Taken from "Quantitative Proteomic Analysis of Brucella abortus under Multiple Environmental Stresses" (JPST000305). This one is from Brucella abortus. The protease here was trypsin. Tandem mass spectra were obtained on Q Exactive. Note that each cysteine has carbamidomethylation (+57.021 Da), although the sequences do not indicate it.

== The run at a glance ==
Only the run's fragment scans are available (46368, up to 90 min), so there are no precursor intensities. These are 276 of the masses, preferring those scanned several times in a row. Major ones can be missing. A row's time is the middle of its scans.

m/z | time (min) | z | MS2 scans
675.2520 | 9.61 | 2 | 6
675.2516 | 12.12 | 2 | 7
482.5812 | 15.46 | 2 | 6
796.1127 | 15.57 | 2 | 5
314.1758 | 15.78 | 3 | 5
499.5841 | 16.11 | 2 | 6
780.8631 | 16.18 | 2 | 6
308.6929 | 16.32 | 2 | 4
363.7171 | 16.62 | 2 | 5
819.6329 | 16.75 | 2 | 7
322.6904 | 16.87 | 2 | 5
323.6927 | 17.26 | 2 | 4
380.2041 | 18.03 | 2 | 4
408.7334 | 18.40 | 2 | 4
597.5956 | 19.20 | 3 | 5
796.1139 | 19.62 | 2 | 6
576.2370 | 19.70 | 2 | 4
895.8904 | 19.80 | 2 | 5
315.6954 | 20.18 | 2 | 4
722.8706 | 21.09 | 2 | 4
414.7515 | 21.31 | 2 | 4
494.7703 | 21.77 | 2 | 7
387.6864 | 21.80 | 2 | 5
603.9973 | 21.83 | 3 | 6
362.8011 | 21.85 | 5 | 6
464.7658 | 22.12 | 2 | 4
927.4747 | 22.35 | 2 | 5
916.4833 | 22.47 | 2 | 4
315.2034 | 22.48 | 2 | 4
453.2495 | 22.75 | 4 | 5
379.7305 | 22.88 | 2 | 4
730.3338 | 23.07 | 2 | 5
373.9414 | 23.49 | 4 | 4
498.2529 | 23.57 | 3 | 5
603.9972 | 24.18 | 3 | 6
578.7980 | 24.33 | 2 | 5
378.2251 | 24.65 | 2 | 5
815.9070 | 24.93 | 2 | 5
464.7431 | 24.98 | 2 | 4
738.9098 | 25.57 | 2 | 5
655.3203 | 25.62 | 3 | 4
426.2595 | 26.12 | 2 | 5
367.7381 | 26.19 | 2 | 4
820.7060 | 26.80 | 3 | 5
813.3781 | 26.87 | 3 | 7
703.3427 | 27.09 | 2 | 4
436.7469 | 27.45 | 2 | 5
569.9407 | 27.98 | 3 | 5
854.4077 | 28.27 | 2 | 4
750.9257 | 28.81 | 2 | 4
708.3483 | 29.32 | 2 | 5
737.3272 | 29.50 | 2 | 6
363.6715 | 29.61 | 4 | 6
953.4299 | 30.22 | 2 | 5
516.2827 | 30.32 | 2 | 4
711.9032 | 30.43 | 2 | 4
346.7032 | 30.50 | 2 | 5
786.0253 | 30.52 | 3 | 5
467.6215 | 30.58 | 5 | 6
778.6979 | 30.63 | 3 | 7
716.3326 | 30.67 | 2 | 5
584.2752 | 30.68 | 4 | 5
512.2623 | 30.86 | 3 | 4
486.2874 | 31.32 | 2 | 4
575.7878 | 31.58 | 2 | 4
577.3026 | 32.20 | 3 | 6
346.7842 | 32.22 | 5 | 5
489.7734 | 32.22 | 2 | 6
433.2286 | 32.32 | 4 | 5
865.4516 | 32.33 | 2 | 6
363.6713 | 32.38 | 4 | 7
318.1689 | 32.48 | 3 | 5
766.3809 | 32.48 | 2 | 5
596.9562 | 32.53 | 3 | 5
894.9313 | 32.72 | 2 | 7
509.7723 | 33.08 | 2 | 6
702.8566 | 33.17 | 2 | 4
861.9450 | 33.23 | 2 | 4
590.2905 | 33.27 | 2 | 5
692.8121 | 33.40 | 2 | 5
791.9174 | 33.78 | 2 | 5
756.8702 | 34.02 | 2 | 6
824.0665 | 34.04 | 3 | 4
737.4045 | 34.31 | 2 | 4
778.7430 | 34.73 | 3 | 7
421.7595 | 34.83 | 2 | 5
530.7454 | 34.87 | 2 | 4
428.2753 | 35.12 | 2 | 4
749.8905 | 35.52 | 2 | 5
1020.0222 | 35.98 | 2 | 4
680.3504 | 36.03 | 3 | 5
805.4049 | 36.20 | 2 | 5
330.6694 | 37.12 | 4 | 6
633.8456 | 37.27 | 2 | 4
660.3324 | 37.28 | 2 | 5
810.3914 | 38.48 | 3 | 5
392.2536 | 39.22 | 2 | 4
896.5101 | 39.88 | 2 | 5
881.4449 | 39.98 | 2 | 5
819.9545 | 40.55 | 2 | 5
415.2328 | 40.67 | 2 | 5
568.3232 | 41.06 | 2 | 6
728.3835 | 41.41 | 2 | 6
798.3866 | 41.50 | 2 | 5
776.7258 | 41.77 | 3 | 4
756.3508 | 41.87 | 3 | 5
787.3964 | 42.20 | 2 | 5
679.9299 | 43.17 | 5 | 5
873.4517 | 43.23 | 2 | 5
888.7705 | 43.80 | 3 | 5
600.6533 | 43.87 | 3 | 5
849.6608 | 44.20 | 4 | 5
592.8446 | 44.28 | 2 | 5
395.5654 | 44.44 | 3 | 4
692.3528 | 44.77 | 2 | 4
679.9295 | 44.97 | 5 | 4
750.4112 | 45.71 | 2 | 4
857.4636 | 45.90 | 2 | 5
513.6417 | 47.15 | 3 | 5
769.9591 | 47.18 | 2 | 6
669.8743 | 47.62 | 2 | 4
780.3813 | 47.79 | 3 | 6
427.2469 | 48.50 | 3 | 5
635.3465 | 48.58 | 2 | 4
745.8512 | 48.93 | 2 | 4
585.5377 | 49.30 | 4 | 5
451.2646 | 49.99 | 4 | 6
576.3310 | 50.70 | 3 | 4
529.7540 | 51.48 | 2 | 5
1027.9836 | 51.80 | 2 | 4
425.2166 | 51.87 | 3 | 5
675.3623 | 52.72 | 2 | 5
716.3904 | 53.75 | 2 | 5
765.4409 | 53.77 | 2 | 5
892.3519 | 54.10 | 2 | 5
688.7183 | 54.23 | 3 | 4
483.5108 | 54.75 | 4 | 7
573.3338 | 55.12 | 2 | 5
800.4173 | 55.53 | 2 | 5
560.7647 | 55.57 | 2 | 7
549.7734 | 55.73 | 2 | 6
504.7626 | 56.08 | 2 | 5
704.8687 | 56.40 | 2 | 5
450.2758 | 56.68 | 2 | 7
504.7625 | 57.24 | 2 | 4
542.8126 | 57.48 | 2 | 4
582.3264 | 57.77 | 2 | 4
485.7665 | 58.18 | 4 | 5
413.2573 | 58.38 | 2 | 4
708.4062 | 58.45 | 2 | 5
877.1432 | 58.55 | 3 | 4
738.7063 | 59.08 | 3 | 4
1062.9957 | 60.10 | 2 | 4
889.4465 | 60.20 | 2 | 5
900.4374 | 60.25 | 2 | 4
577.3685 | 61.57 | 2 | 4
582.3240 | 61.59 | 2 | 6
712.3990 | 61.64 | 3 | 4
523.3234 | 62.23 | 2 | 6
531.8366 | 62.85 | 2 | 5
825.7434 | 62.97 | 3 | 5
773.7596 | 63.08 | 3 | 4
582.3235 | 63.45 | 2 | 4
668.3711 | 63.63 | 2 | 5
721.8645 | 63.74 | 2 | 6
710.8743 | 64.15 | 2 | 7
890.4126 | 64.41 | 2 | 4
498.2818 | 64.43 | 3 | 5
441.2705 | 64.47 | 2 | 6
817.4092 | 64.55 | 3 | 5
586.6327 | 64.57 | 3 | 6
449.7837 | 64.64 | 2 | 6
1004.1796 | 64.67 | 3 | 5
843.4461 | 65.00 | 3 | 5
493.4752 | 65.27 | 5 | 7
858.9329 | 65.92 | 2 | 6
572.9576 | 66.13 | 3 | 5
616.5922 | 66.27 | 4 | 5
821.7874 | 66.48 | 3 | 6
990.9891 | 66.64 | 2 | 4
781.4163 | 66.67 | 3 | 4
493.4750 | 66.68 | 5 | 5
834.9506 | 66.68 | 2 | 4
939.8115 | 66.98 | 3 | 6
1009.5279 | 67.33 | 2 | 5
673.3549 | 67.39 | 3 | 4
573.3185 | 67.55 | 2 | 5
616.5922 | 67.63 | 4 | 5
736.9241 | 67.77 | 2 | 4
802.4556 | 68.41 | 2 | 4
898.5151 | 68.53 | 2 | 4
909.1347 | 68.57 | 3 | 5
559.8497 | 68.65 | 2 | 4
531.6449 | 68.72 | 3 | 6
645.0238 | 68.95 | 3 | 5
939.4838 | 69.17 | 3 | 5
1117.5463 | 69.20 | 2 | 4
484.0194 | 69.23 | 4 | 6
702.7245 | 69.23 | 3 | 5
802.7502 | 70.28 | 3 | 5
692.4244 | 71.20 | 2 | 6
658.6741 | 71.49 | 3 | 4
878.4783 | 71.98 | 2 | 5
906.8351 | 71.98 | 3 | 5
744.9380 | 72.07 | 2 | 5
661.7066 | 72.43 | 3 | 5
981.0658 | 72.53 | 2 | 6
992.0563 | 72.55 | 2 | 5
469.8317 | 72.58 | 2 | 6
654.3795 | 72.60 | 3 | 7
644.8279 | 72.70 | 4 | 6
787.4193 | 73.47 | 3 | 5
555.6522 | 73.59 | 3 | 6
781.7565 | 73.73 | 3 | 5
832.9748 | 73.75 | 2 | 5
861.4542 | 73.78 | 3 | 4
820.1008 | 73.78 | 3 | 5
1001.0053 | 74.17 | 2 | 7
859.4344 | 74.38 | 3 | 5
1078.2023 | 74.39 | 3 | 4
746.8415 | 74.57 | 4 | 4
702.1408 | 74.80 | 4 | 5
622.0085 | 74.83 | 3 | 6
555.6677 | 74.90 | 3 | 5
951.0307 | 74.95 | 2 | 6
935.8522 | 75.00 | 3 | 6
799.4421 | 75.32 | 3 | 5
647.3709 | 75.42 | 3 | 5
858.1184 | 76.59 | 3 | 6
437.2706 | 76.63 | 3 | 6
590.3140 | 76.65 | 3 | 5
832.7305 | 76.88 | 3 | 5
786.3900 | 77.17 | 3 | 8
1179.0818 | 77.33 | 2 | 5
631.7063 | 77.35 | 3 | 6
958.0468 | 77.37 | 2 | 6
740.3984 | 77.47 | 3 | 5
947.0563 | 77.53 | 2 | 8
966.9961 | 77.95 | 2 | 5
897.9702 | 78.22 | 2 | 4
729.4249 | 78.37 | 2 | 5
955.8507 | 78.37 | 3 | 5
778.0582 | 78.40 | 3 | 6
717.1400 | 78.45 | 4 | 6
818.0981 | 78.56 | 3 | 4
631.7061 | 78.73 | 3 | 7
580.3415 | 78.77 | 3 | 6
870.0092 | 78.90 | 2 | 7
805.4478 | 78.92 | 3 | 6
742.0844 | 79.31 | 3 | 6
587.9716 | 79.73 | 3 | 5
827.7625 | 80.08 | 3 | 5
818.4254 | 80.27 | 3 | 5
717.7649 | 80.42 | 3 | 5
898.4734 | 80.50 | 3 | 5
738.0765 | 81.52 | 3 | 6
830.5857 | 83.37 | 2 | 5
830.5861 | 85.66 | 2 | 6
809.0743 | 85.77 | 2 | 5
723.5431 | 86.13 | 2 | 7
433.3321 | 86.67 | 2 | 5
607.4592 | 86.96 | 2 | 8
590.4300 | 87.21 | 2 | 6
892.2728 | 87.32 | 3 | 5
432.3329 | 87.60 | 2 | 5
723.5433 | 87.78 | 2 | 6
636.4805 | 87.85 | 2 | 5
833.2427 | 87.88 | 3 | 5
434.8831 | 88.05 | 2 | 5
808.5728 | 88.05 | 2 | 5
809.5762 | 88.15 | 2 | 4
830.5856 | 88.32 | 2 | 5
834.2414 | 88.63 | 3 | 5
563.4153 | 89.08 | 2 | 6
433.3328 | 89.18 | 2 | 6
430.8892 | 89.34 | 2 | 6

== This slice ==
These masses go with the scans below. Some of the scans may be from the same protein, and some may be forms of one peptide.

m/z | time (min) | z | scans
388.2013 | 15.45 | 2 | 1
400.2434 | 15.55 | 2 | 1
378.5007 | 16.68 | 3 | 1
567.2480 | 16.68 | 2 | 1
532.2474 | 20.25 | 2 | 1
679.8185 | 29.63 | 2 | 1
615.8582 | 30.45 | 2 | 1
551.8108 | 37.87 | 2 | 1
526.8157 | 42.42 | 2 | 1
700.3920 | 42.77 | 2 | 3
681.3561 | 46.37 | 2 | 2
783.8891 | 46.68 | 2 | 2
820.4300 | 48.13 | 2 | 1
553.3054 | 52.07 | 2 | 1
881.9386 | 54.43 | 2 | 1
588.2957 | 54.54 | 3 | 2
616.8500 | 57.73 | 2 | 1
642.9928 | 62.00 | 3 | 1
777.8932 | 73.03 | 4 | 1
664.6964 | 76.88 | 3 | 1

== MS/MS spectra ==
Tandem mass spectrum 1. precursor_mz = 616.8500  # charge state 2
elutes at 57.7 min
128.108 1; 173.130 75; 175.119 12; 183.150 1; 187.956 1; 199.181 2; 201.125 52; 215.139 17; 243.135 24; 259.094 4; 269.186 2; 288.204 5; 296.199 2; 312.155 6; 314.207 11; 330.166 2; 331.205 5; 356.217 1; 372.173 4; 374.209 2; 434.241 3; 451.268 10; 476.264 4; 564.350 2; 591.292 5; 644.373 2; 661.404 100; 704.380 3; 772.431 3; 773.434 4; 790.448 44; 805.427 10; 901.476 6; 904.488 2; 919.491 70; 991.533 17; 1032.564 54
Best match: SLLEEPIYIR (prob. 99%)
From: DNA gyrase subunit B (gyrB, Q57FP6)
Peaks accounted for:
mz,ion
661.404,y5
173.130,a2
919.491,y7
1032.564,y8
201.125,b2
790.448,y6
175.119,y1
314.207,b3
451.268,y3
901.476,y7-H2O
288.204,y2
331.205,y5^2
259.094,internal-EE
772.431,y6-H2O
434.241,y3-NH3
644.373,y5-NH3
296.199,b3-H2O
564.350,y4
374.209,internal-PIY
356.217,internal-LLE
Likely also present: LESVTLDMLGR, charge 2, m/z 617.33; its peaks: b2 243.135, b3 330.166, y4 476.264, y5 591.292, y6 704.380, y7 805.427, y8 904.488, y9 991.533

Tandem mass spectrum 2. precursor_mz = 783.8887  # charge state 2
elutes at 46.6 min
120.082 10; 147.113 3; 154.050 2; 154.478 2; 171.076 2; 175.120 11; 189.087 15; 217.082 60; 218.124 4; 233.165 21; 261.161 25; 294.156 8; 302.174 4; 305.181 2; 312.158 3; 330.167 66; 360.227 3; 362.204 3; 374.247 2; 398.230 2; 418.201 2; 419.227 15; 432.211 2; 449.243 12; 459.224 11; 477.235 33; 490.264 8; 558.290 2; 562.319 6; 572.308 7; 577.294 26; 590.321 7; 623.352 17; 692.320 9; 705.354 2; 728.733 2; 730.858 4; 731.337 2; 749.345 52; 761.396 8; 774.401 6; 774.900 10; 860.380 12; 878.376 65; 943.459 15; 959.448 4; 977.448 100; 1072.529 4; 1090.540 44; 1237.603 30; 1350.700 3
Best match: SEIFIVEGDSAGGSAK (prob. 99%)
From: DNA gyrase subunit B (gyrB, Q57FP6)
Peaks accounted for:
mz,ion
977.448,y11
330.167,b3
878.376,y10
217.082,b2
749.345,y9
1090.540,y12
477.235,b4
1237.603,y13
577.294,y7
261.161,internal-IF
233.165,internal-IF-CO
419.227,y5
189.087,a2
449.243,a4
860.380,y10-H2O
459.224,b4-H2O
120.082,F immonium
692.320,y8
490.264,y6
572.308,b5-H2O
590.321,b5
302.174,a3
959.448,y11-H2O
1072.529,y12-H2O
360.227,internal-FIV
362.204,y4
312.158,b3-H2O
147.113,y1
1350.700,y14
305.181,y3
731.337,y9-H2O
374.247,internal-IFI

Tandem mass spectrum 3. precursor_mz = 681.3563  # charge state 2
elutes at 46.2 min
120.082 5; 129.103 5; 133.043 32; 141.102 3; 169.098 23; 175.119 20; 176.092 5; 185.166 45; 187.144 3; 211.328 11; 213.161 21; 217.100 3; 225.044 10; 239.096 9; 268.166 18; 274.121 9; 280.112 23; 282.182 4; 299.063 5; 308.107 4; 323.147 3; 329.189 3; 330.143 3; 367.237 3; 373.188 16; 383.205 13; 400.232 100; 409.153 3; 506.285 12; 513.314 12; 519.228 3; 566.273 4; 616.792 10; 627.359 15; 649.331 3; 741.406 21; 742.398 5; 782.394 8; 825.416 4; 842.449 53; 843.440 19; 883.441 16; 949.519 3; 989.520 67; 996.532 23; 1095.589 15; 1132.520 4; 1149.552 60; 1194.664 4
Best match: VLCFTNNIPQR (prob. 99%)
From: DNA gyrase subunit B (gyrB, Q57FP6)
Peaks accounted for:
mz,ion
400.232,y3
989.520,y8
1149.552,y9
842.449,y7
185.166,a2
133.043,C(cam) immonium
280.112,internal-CF-CO
741.406,y6
213.161,b2
175.119,y1
373.188,b3
627.359,y5
383.205,y3-NH3
513.314,y4
274.121,internal-LC
120.082,F immonium
308.107,internal-CF
566.273,y9-H2O^2
825.416,y7-NH3
1132.520,y9-NH3
409.153,internal-CFT
330.143,internal-TNN

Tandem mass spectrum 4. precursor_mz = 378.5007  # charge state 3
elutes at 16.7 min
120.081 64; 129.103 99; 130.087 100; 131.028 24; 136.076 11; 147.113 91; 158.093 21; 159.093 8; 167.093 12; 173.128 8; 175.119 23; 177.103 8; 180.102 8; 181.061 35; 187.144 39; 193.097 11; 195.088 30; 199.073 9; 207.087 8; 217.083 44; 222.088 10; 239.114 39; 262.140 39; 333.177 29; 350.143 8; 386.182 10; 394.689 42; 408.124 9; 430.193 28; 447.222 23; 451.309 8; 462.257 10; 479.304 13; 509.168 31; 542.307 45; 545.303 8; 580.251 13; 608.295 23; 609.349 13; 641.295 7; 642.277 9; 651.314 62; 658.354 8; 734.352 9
Best match: DETHGFNADK (prob. 99%)
From: DNA gyrase subunit B (gyrB, Q57FP6)
Peaks accounted for:
mz,ion
130.087,y1-NH3
129.103,y1-H2O
147.113,y1
120.081,F immonium
651.314,y6
217.083,a2
394.689,y7^2
239.114,internal-TH
262.140,y2
195.088,internal-HG
333.177,y3
430.193,y4-NH3
447.222,y4
167.093,y3^2
386.182,y7-NH3^2

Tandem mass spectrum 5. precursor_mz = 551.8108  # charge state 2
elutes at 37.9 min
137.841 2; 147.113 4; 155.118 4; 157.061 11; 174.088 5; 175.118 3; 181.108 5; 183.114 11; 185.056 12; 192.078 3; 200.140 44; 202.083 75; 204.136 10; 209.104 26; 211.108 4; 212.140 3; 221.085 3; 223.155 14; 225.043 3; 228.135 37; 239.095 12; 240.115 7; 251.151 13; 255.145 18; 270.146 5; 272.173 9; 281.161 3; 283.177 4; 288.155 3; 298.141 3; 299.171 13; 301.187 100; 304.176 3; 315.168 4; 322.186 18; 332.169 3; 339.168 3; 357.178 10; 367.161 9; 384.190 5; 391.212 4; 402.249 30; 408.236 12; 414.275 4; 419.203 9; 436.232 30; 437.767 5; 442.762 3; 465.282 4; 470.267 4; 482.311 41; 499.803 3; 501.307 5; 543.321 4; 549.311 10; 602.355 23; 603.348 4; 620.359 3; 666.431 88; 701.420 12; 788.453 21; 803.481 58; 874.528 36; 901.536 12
Best match: SNLSVTSLPGK (prob. 99%)
From: DNA gyrase subunit B (gyrB, Q57FP6)
Peaks accounted for:
mz,ion
301.187,y3
202.083,b2
602.355,y6
788.453,y8
251.151,y5^2
901.536,y9
701.420,y7
185.056,b2-NH3
204.136,y2
270.146,internal-SVT-H2O
174.088,a2
384.190,b4-H2O
501.307,y5
414.275,y4
283.177,y3-H2O
147.113,y1
315.168,b3
442.762,y9-NH3^2
288.155,internal-SVT
298.141,b3-NH3
Likely also present: NLAHIAPLPR, charge 2, m/z 551.33; its peaks: y1 175.118, b2 228.135, y2 272.173, b3 299.171, b4 436.232, y4 482.311, y6 666.431, y8 874.528

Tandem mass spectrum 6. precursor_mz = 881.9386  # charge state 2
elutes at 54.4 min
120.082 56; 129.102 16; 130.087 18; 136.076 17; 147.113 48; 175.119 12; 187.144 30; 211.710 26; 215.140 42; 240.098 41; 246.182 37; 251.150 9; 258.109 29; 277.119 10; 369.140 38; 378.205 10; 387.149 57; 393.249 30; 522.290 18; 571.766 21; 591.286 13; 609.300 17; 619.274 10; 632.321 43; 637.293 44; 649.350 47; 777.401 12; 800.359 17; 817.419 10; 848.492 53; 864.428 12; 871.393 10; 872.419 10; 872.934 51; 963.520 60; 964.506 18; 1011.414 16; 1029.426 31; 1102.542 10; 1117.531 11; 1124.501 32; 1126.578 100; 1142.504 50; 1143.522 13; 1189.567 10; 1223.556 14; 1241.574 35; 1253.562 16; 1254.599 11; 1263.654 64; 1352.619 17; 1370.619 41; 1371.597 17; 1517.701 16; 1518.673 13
Best match: EQELHYDGGLVEFVK (prob. 99%)
From: DNA gyrase subunit B (gyrB, Q57FP6)
Peaks accounted for:
mz,ion
1126.578,y10
1263.654,y11
963.520,y9
387.149,b3
120.082,F immonium
848.492,y8
872.934,precursor-H2O^2
1142.504,b10
147.113,y1
637.293,b5
632.321,y11^2
1370.619,b12
240.098,b2-H2O
369.140,b3-H2O
246.182,y2
1241.574,b11
1124.501,b10-H2O
1029.426,b9
393.249,y3
258.109,b2
571.766,b10^2
522.290,y4
130.087,y1-NH3
1352.619,b12-H2O
609.300,a5
136.076,Y immonium
800.359,b6
129.102,y1-H2O
1011.414,b9-H2O
1517.701,b13
1223.556,b11-H2O
619.274,b5-H2O
277.119,internal-EF
817.419,y14^2
251.150,internal-LH

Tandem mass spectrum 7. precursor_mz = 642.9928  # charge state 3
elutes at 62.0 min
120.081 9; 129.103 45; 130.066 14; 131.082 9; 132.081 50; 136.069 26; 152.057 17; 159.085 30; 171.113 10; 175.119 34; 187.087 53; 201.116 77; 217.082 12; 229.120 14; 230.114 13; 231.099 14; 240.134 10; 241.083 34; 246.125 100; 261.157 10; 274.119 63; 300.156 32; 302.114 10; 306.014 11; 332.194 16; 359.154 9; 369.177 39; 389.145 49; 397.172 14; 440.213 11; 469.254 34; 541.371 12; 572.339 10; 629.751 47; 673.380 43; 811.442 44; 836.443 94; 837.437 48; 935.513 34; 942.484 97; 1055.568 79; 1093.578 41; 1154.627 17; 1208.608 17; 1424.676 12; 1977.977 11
Best match: EEGVSAAEVIMTQLHAGGK (prob. 90%)
From: DNA gyrase subunit B (gyrB, Q57FP6)
Peaks accounted for:
mz,ion
942.484,y9
1055.568,y10
129.103,y1-H2O
811.442,y8
241.083,b2-H2O
469.254,y5
300.156,internal-AEV
1154.627,y11
332.194,y4
397.172,b4-H2O
231.099,a2
230.114,internal-SAA
261.157,y3
359.154,internal-SAAE
131.082,y3^2
Likely also present: SWDISEDGTVYTFHLR, charge 3, m/z 642.64; its peaks: y1 175.119, b2 274.119, b3 389.145, y5 673.380, y6 836.443, y7 935.513, y9 1093.578, y10 1208.608, y12 1424.676

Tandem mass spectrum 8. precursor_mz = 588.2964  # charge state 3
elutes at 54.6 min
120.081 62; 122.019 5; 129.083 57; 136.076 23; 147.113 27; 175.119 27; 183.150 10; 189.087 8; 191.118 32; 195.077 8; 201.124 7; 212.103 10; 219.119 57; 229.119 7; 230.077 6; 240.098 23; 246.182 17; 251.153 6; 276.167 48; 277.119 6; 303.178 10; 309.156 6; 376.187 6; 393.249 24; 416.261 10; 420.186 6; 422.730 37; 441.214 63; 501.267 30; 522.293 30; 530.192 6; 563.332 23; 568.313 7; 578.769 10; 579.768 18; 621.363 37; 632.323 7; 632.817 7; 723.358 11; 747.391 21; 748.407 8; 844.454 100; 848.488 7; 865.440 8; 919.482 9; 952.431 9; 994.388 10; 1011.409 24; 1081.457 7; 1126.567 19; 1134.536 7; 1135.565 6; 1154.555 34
Same neutral mass as scan 6, in a different charge state and at about the same time. The peaks in common include that scan's y1, y2, y3, y4, y8 and y11^2.
Best match: EQELHYDGGLVEFVK (prob. 99%)
From: DNA gyrase subunit B (gyrB, Q57FP6)
Peaks accounted for:
mz,ion
120.081,F immonium
621.363,y5
522.293,y4
147.113,y1
1011.409,b9-H2O
393.249,y3
136.076,Y immonium
240.098,b2-H2O
246.182,y2
848.488,y8
632.323,y11^2
376.187,internal-VEF
230.077,internal-DGG

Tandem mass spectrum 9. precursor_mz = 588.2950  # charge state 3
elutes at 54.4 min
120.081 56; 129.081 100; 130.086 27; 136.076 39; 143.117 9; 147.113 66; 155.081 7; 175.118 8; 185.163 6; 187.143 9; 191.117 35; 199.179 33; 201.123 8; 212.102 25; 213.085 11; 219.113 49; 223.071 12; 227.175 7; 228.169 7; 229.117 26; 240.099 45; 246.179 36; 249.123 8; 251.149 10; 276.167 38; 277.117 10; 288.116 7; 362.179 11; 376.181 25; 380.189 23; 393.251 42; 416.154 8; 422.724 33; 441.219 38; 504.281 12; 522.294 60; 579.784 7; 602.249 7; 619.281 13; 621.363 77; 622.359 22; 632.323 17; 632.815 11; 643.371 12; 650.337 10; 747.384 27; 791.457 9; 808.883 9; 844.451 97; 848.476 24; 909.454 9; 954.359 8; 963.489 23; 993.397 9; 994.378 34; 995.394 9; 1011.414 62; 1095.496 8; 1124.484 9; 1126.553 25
The same neutral mass as scan 6, at another charge and at about the same time. Recurring here: that scan's y1, y2, y3, y4, y8 and y11^2.
Best match: EQELHYDGGLVEFVK (prob. 99%)
From: DNA gyrase subunit B (gyrB, Q57FP6)
Peaks accounted for:
mz,ion
621.363,y5
147.113,y1
1011.414,b9-H2O
522.294,y4
120.081,F immonium
240.099,b2-H2O
393.251,y3
136.076,Y immonium
246.179,y2
130.086,y1-NH3
229.117,internal-VE
848.476,y8
632.323,y11^2
619.281,b5-H2O
504.281,y4-H2O
251.149,internal-LH
277.117,internal-EF
791.457,y7
808.883,b14^2
201.123,internal-VE-CO
416.154,internal-HYD
249.123,internal-EF-CO

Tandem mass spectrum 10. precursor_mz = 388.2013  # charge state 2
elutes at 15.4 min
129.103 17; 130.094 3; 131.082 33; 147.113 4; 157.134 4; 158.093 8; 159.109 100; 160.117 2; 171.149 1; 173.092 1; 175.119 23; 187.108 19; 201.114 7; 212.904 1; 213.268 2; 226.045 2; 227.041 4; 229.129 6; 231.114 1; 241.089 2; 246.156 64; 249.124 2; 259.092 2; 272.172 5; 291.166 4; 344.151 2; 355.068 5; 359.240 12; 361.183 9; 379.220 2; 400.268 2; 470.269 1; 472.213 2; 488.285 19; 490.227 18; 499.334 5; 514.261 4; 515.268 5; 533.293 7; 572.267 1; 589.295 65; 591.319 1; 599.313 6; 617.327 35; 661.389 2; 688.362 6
Best match: SVVEDAR (prob. 98%)
From: DNA gyrase subunit B (gyrB, Q57FP6)
Peaks accounted for:
mz,ion
589.295,y5
246.156,y2
175.119,y1
187.108,b2
490.227,y4
361.183,y3
158.093,y1-NH3
688.362,y6
229.129,y2-NH3
472.213,y4-H2O
572.267,y5-NH3

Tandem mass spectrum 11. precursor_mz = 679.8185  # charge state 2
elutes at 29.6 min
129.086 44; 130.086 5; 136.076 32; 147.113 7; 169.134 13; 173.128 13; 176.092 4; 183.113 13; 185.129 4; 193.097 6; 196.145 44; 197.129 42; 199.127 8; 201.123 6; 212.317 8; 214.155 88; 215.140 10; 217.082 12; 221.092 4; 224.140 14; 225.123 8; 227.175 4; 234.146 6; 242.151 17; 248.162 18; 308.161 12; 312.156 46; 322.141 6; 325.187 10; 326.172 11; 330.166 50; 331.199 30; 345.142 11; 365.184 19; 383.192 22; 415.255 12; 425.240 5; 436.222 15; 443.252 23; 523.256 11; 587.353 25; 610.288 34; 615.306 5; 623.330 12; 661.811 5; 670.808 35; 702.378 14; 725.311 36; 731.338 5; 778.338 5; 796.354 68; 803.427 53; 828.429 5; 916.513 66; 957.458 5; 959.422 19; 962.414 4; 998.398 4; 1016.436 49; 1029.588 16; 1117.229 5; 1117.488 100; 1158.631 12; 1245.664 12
Best match: QITGYADSSGMTK (prob. 99%)
From: DNA gyrase subunit B (gyrB, Q57FP6)
Peaks accounted for:
mz,ion
1117.488,y11
214.155,a2
796.354,y8
1016.436,y10
197.129,internal-IT-H2O
725.311,y7
670.808,precursor-H2O^2
610.288,y6
136.076,Y immonium
383.192,b4-NH3
959.422,y9
248.162,y2
242.151,b2
436.222,y4
224.140,b2-H2O
326.172,b3-NH3
523.256,y5
215.140,internal-IT
325.187,b3-H2O
225.123,b2-NH3
147.113,y1
193.097,internal-GY-CO
322.141,internal-TGY
130.086,y1-NH3
731.338,b7-H2O
778.338,y8-H2O
221.092,internal-GY
Likely also present: ISEILTDGAKPSK, charge 2, m/z 679.88; its peaks: b2 201.123, y2 234.146, b3 330.166, y3 331.199, b4 443.252, y6 587.353, y7 702.378, y8 803.427, y9 916.513, y12 1245.664

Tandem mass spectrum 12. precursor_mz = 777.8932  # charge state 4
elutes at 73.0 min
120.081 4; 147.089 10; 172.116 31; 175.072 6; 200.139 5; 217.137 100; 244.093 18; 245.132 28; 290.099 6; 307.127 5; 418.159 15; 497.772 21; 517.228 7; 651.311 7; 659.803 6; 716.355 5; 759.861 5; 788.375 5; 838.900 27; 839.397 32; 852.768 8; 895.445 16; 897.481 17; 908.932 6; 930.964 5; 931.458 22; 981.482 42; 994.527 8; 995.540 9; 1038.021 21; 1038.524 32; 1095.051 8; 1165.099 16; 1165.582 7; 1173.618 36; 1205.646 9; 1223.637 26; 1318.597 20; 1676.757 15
Best match: MISSDQVGTLITALGTSIGKDETHGFNADK via the M+2 peak (prob. 90%)
From: DNA gyrase subunit B (gyrB, Q57FP6)
Peaks accounted for:
mz,ion
217.137,a2
981.482,y19^2
1173.618,y23^2
839.397,y16^2 13C
1038.524,y20^2 13C
245.132,b2
838.900,y16^2
931.458,y18^2 13C
1038.021,y20^2
1318.597,y12
244.093,internal-DQ
1165.099,y23-NH3^2
895.445,y17^2
1676.757,y16
418.159,internal-SSDQ
651.311,y6
659.803,y12^2
290.099,internal-SSD
175.072,internal-SS
930.964,y18^2
716.355,y13^2
788.375,y7
759.861,y14^2
120.081,F immonium

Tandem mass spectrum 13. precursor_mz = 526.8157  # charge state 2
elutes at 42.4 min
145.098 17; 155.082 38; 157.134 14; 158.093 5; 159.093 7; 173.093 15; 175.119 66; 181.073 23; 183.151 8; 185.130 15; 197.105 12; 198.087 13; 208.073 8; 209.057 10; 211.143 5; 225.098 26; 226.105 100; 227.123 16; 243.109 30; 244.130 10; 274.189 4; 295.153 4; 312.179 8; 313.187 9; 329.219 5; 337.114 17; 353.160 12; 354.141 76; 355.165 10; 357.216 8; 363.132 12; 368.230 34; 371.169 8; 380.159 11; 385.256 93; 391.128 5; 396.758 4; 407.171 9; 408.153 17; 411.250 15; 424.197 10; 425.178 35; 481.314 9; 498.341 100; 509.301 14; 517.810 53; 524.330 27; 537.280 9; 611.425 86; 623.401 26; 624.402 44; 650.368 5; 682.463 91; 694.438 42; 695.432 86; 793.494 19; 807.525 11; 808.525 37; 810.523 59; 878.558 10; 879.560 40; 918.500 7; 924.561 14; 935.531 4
Best match: QNQAILPLR (prob. 99%)
From: DNA gyrase subunit B (gyrB, Q57FP6)
Peaks accounted for:
mz,ion
498.341,y4
385.256,y3
682.463,y6
611.425,y5
354.141,b3-NH3
175.119,y1
810.523,y7
517.810,precursor-H2O^2
425.178,b4-NH3
368.230,y3-NH3
243.109,b2
225.098,b2-H2O
793.494,y7-NH3
185.130,internal-AI
924.561,y8
157.134,internal-AI-CO
353.160,b3-H2O
424.197,b4-H2O
313.187,internal-QAI
481.314,y4-NH3
537.280,b5-H2O
371.169,b3
183.151,internal-LP-CO
211.143,internal-LP
650.368,b6-H2O
158.093,y1-NH3
Likely also present: ATALAVLVHR, charge 2, m/z 525.83; its peaks: b2 173.093, b3 244.130, y2 312.179, b4 357.216, y3 411.250, y4 524.330, y5 623.401, y6 694.438, y7 807.525, y8 878.558

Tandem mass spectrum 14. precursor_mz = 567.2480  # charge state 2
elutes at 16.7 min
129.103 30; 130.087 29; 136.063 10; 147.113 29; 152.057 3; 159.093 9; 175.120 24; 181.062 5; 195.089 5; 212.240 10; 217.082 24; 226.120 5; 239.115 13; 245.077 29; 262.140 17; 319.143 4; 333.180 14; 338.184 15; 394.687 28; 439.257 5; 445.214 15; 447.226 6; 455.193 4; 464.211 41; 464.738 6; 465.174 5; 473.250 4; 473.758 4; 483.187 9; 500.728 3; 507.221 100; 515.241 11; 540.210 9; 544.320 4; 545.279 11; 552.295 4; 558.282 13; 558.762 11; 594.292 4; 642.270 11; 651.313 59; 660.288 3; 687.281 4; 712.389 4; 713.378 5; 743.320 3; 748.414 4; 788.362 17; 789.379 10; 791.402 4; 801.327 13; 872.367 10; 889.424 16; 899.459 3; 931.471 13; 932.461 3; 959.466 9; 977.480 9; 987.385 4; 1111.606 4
The same neutral mass as scan 4, at another charge and at about the same time. Shared peaks include scan 4's y1, y2, y3, y4, y6 and y7^2.
Best match: DETHGFNADK (prob. 99%)
From: DNA gyrase subunit B (gyrB, Q57FP6)
Peaks accounted for:
mz,ion
651.313,y6
129.103,y1-H2O
130.087,y1-NH3
245.077,b2
147.113,y1
394.687,y7^2
217.082,a2
262.140,y2
788.362,y7
889.424,y8
445.214,y8^2
333.180,y3
801.327,b7
239.115,internal-TH
872.367,b8
483.187,b4
540.210,b5
447.226,y4
195.089,internal-HG
465.174,b4-H2O
687.281,b6
987.385,b9
319.143,internal-GFN
455.193,a4
594.292,y5
500.728,y9-H2O^2

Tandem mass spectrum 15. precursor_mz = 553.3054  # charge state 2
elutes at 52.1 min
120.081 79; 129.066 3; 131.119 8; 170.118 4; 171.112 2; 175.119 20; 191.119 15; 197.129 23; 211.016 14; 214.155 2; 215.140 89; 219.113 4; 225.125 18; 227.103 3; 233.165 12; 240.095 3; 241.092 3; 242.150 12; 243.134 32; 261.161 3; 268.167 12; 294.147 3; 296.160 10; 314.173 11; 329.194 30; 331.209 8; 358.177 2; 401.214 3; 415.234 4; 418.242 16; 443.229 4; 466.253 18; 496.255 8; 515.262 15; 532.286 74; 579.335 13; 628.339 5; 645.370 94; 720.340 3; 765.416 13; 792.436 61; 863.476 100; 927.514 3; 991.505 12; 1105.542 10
Best match: ELAFLNSGVR (prob. 99%)
From: DNA gyrase subunit B (gyrB, Q57FP6)
Peaks accounted for:
mz,ion
863.476,y8
645.370,y6
215.140,a2
120.081,F immonium
532.286,y5
792.436,y7
243.134,b2
175.119,y1
225.125,b2-H2O
418.242,y4
191.119,internal-AF-CO
515.262,y5-NH3
233.165,internal-FL-CO
314.173,b3
296.160,b3-H2O
331.209,y3
628.339,y6-NH3
443.229,b4-H2O
219.113,internal-AF
401.214,y4-NH3
261.161,internal-FL
Likely also present: IQIEAGGPEWLHPGR, charge 3, m/z 553.96; its peaks: b2 242.150, y3 329.194, y4 466.253, y5 579.335, y6 765.416

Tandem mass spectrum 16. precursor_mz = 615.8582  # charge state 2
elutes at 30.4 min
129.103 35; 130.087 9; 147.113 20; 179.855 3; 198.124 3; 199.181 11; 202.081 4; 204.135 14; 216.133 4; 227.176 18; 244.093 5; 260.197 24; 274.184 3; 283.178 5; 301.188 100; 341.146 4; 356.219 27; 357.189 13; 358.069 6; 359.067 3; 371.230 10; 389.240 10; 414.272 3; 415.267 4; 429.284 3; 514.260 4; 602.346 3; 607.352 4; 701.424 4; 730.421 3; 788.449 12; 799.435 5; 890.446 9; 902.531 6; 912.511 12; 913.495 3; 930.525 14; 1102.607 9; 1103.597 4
Compared with scan 5, the neutral mass is about 128.09 Da heavier. Shared peaks include scan 5's y1, y2, y3, y4, y6, y7 and y8.
Best match: KSNLSVTSLPGK (prob. 99%)
From: DNA gyrase subunit B (gyrB, Q57FP6)
Peaks accounted for:
mz,ion
301.188,y3
129.103,y1-H2O
147.113,y1
204.135,y2
930.525,b9
357.189,b7-NH3^2
912.511,b9-H2O
788.449,y8
1102.607,y11
130.087,y1-NH3
902.531,a9
283.178,y3-H2O
799.435,b8-H2O
607.352,precursor-NH3^2
216.133,b2
202.081,internal-SN
701.424,y7
913.495,b9-NH3
730.421,b7
602.346,y6
414.272,y4
198.124,b2-H2O

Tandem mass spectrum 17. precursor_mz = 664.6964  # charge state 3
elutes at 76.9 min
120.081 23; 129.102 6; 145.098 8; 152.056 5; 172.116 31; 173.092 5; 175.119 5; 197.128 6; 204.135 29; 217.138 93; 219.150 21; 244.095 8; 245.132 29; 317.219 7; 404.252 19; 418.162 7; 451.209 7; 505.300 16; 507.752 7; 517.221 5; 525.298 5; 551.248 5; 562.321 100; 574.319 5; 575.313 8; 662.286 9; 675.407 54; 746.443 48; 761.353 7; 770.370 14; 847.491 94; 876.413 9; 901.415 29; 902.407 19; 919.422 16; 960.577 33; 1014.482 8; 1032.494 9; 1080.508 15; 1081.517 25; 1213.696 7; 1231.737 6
Best match: MISSDQVGTLITALGTSIGK (prob. 99%)
From: DNA gyrase subunit B (gyrB, Q57FP6)
Peaks accounted for:
mz,ion
562.321,y6
847.491,y9
217.138,a2
675.407,y7
746.443,y8
960.577,y10
204.135,y2
901.415,b9-H2O
245.132,b2
404.252,y4
919.422,b9
505.300,y5
662.286,b6
145.098,internal-TA-CO
244.095,internal-DQ
761.353,b7
317.219,y3
1231.737,y13
129.102,y1-H2O
173.092,internal-TA

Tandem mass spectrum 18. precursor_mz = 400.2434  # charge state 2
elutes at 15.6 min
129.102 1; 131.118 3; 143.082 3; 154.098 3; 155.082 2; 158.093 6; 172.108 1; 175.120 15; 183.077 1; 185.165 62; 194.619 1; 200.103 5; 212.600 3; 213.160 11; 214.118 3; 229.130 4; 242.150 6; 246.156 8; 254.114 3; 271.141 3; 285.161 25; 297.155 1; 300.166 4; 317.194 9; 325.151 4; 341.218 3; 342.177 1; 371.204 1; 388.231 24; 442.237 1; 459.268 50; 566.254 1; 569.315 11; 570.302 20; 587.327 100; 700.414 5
Best match: VIQAAAAR (prob. 99%)
From: DNA gyrase subunit B (gyrB, Q57FP6)
Peaks accounted for:
mz,ion
587.327,y6
185.165,a2
459.268,y5
388.231,y4
570.302,y6-NH3
175.120,y1
213.160,b2
317.194,y3
246.156,y2
158.093,y1-NH3
242.150,internal-IQ
700.414,y7
200.103,internal-QA
229.130,y2-NH3
300.166,y3-NH3
271.141,internal-QAA
341.218,b3
143.082,internal-AA
214.118,internal-AAA
371.204,y4-NH3
442.237,y5-NH3
172.108,internal-QA-CO
342.177,internal-QAAA
194.619,y4^2

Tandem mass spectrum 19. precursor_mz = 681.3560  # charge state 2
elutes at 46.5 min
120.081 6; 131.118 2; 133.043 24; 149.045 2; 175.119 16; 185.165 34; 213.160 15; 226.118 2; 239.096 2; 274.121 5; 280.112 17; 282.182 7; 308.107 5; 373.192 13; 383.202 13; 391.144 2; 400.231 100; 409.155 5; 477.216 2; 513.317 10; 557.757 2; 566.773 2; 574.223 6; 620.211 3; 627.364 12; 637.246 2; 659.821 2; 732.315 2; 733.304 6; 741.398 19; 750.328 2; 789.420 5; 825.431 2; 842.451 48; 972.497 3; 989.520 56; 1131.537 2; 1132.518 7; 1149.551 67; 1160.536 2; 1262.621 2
Same precursor as scan 3 and at about the same time. Recurring here: that scan's y1, y3, y4, y5, y6, y7, y8 and y9.
Best match: VLCFTNNIPQR (prob. 99%)
From: DNA gyrase subunit B (gyrB, Q57FP6)
Peaks accounted for:
mz,ion
400.231,y3
1149.551,y9
989.520,y8
842.451,y7
185.165,a2
133.043,C(cam) immonium
741.398,y6
280.112,internal-CF-CO
175.119,y1
213.160,b2
373.192,b3
383.202,y3-NH3
627.364,y5
513.317,y4
1132.518,y9-NH3
120.081,F immonium
308.107,internal-CF
274.121,internal-LC
409.155,internal-CFT
972.497,y8-NH3
391.144,internal-CFT-H2O
825.431,y7-NH3
1131.537,y9-H2O
226.118,internal-PQ

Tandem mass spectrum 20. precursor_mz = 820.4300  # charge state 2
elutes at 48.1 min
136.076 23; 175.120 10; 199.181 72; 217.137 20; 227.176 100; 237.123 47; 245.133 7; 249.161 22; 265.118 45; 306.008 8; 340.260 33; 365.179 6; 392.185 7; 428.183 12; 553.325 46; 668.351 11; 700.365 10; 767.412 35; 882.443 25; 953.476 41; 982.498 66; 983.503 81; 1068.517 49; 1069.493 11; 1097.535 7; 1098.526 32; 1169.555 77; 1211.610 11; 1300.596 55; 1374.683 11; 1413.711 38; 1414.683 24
Best match: IIIMTDADVDGAHIR (prob. 99%)
From: DNA gyrase subunit B (gyrB, Q57FP6)
Peaks accounted for:
mz,ion
227.176,b2
1169.555,y11
199.181,a2
1300.596,y12
1068.517,y10
553.325,y5
953.476,y9
767.412,y7
340.260,b3
882.443,y8
217.137,internal-IM-CO
668.351,y6
175.120,y1
245.133,internal-IM

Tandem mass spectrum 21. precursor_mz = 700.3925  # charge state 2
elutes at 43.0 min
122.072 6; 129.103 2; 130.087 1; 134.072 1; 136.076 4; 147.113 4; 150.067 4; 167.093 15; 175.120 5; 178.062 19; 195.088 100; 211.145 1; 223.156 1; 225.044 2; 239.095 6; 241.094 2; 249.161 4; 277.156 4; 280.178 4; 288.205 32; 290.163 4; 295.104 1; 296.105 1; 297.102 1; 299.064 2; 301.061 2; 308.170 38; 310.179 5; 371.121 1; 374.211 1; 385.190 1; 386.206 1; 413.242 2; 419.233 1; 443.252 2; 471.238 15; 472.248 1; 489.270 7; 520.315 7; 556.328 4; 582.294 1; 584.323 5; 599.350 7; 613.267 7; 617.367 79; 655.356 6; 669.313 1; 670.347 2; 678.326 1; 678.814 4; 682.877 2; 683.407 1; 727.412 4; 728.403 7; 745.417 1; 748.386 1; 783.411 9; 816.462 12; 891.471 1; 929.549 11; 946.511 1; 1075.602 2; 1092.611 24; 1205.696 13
Best match: GHIYIAQPPLYK (prob. 99%)
From: DNA gyrase subunit B (gyrB, Q57FP6)
Peaks accounted for:
mz,ion
195.088,b2
617.367,y5
308.170,b3
1092.611,y9
471.238,b4
167.093,a2
1205.696,y10
816.462,y7
929.549,y8
783.411,b7
520.315,y4
728.403,y6-NH3
489.270,b9^2
655.356,b6
584.323,b5
310.179,y2
136.076,Y immonium
147.113,y1
290.163,b3-H2O
277.156,internal-IY
280.178,a3
249.161,internal-IY-CO
556.328,a5
129.103,y1-H2O
1075.602,y9-NH3
374.211,internal-PLY
211.145,internal-PL
130.087,y1-NH3
745.417,y6

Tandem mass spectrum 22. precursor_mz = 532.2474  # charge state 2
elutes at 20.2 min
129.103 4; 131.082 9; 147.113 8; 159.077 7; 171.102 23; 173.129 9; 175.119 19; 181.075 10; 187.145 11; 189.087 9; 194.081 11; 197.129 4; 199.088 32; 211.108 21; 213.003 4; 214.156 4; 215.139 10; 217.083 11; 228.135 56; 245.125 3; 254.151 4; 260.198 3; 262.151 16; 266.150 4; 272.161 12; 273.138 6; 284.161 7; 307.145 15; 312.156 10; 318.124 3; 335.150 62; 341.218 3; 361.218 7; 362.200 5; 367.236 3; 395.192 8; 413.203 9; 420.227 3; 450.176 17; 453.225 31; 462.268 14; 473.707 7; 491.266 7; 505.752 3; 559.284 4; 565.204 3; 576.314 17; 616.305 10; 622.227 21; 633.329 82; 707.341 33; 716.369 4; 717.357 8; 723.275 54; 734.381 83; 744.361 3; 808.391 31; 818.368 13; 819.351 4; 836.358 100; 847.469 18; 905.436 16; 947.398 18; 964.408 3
Best match: VQLTGDDCR (prob. 99%)
From: DNA gyrase subunit B (gyrB, Q57FP6)
Peaks accounted for:
mz,ion
836.358,y7
335.150,y2
228.135,b2
723.275,y6
622.227,y5
211.108,b2-NH3
175.119,y1
947.398,y8-NH3
450.176,y3
272.161,internal-LTG
473.707,y8-H2O^2
254.151,internal-LTG-H2O
565.204,y4
964.408,y8
318.124,y2-NH3
341.218,b3
Likely also present: GTPTSEALCK, charge 2, m/z 532.26; its peaks: y1 147.113, b2 159.077, y2 307.145, y3 420.227, y4 491.266, y6 707.341, y7 808.391, y8 905.436

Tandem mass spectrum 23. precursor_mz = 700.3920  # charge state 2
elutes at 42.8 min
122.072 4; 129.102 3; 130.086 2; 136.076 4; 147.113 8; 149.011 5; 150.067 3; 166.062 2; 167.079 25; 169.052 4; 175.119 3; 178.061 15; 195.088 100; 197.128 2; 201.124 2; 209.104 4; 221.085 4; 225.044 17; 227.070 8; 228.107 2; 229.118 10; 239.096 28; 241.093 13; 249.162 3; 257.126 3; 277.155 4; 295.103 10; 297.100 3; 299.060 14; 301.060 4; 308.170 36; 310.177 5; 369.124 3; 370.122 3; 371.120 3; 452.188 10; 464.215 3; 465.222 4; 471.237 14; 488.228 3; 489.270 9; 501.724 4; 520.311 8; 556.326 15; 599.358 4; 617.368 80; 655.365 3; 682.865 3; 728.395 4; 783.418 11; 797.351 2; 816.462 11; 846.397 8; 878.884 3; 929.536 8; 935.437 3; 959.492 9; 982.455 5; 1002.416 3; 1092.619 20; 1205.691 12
Same precursor as scan 21 and at about the same time. Recurring here: that scan's y1, y2, y4, y5, y7, y8, y9 and y10.
Best match: GHIYIAQPPLYK (prob. 99%)
From: DNA gyrase subunit B (gyrB, Q57FP6)
Peaks accounted for:
mz,ion
195.088,b2
617.368,y5
308.170,b3
1092.619,y9
471.237,b4
1205.691,y10
816.462,y7
783.418,b7
489.270,b9^2
959.492,b9-H2O
147.113,y1
520.311,y4
929.536,y8
310.177,y2
728.395,y6-NH3
136.076,Y immonium
277.155,internal-IY
129.102,y1-H2O
249.162,internal-IY-CO
655.365,b6
130.086,y1-NH3

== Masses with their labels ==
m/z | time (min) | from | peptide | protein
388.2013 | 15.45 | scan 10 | SVVEDAR | gyrB
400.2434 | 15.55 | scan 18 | VIQAAAAR | gyrB
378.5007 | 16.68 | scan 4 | DETHGFNADK | gyrB
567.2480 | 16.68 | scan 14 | DETHGFNADK | gyrB
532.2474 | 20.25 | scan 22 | VQLTGDDCR | gyrB
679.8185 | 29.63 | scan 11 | QITGYADSSGMTK | gyrB
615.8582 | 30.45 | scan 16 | KSNLSVTSLPGK | gyrB
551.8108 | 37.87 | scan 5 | SNLSVTSLPGK | gyrB
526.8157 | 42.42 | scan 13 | QNQAILPLR | gyrB
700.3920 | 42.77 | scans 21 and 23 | GHIYIAQPPLYK | gyrB
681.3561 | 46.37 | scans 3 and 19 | VLCFTNNIPQR | gyrB
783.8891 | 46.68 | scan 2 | SEIFIVEGDSAGGSAK | gyrB
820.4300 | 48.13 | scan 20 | IIIMTDADVDGAHIR | gyrB
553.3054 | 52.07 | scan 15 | ELAFLNSGVR | gyrB
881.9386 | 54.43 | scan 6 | EQELHYDGGLVEFVK | gyrB
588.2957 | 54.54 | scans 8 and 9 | EQELHYDGGLVEFVK | gyrB
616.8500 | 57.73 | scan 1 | SLLEEPIYIR | gyrB
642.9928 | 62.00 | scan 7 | EEGVSAAEVIMTQLHAGGK | gyrB
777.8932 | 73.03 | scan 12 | MISSDQVGTLITALGTSIGKDETHGFNADK via the M+2 peak | gyrB
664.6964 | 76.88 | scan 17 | MISSDQVGTLITALGTSIGK | gyrB

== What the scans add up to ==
- Scans 1, 2, 3, 4, 5, 6, 7, 8, 9, 10, 11, 12, 13, 14, 15, 16, 17, 18, 19, 20, 21, 22 and 23: 18 peptides of DNA gyrase subunit B (gyrB, Q57FP6). These scans cover residues 92-110, 200-209, 222-236, 244-253, 275-285, 301-313, 317-325, 384-391, 403-414, 426-441, 447-455, 469-498, 504-518, 536-547 and 592-598 of its 810 residues.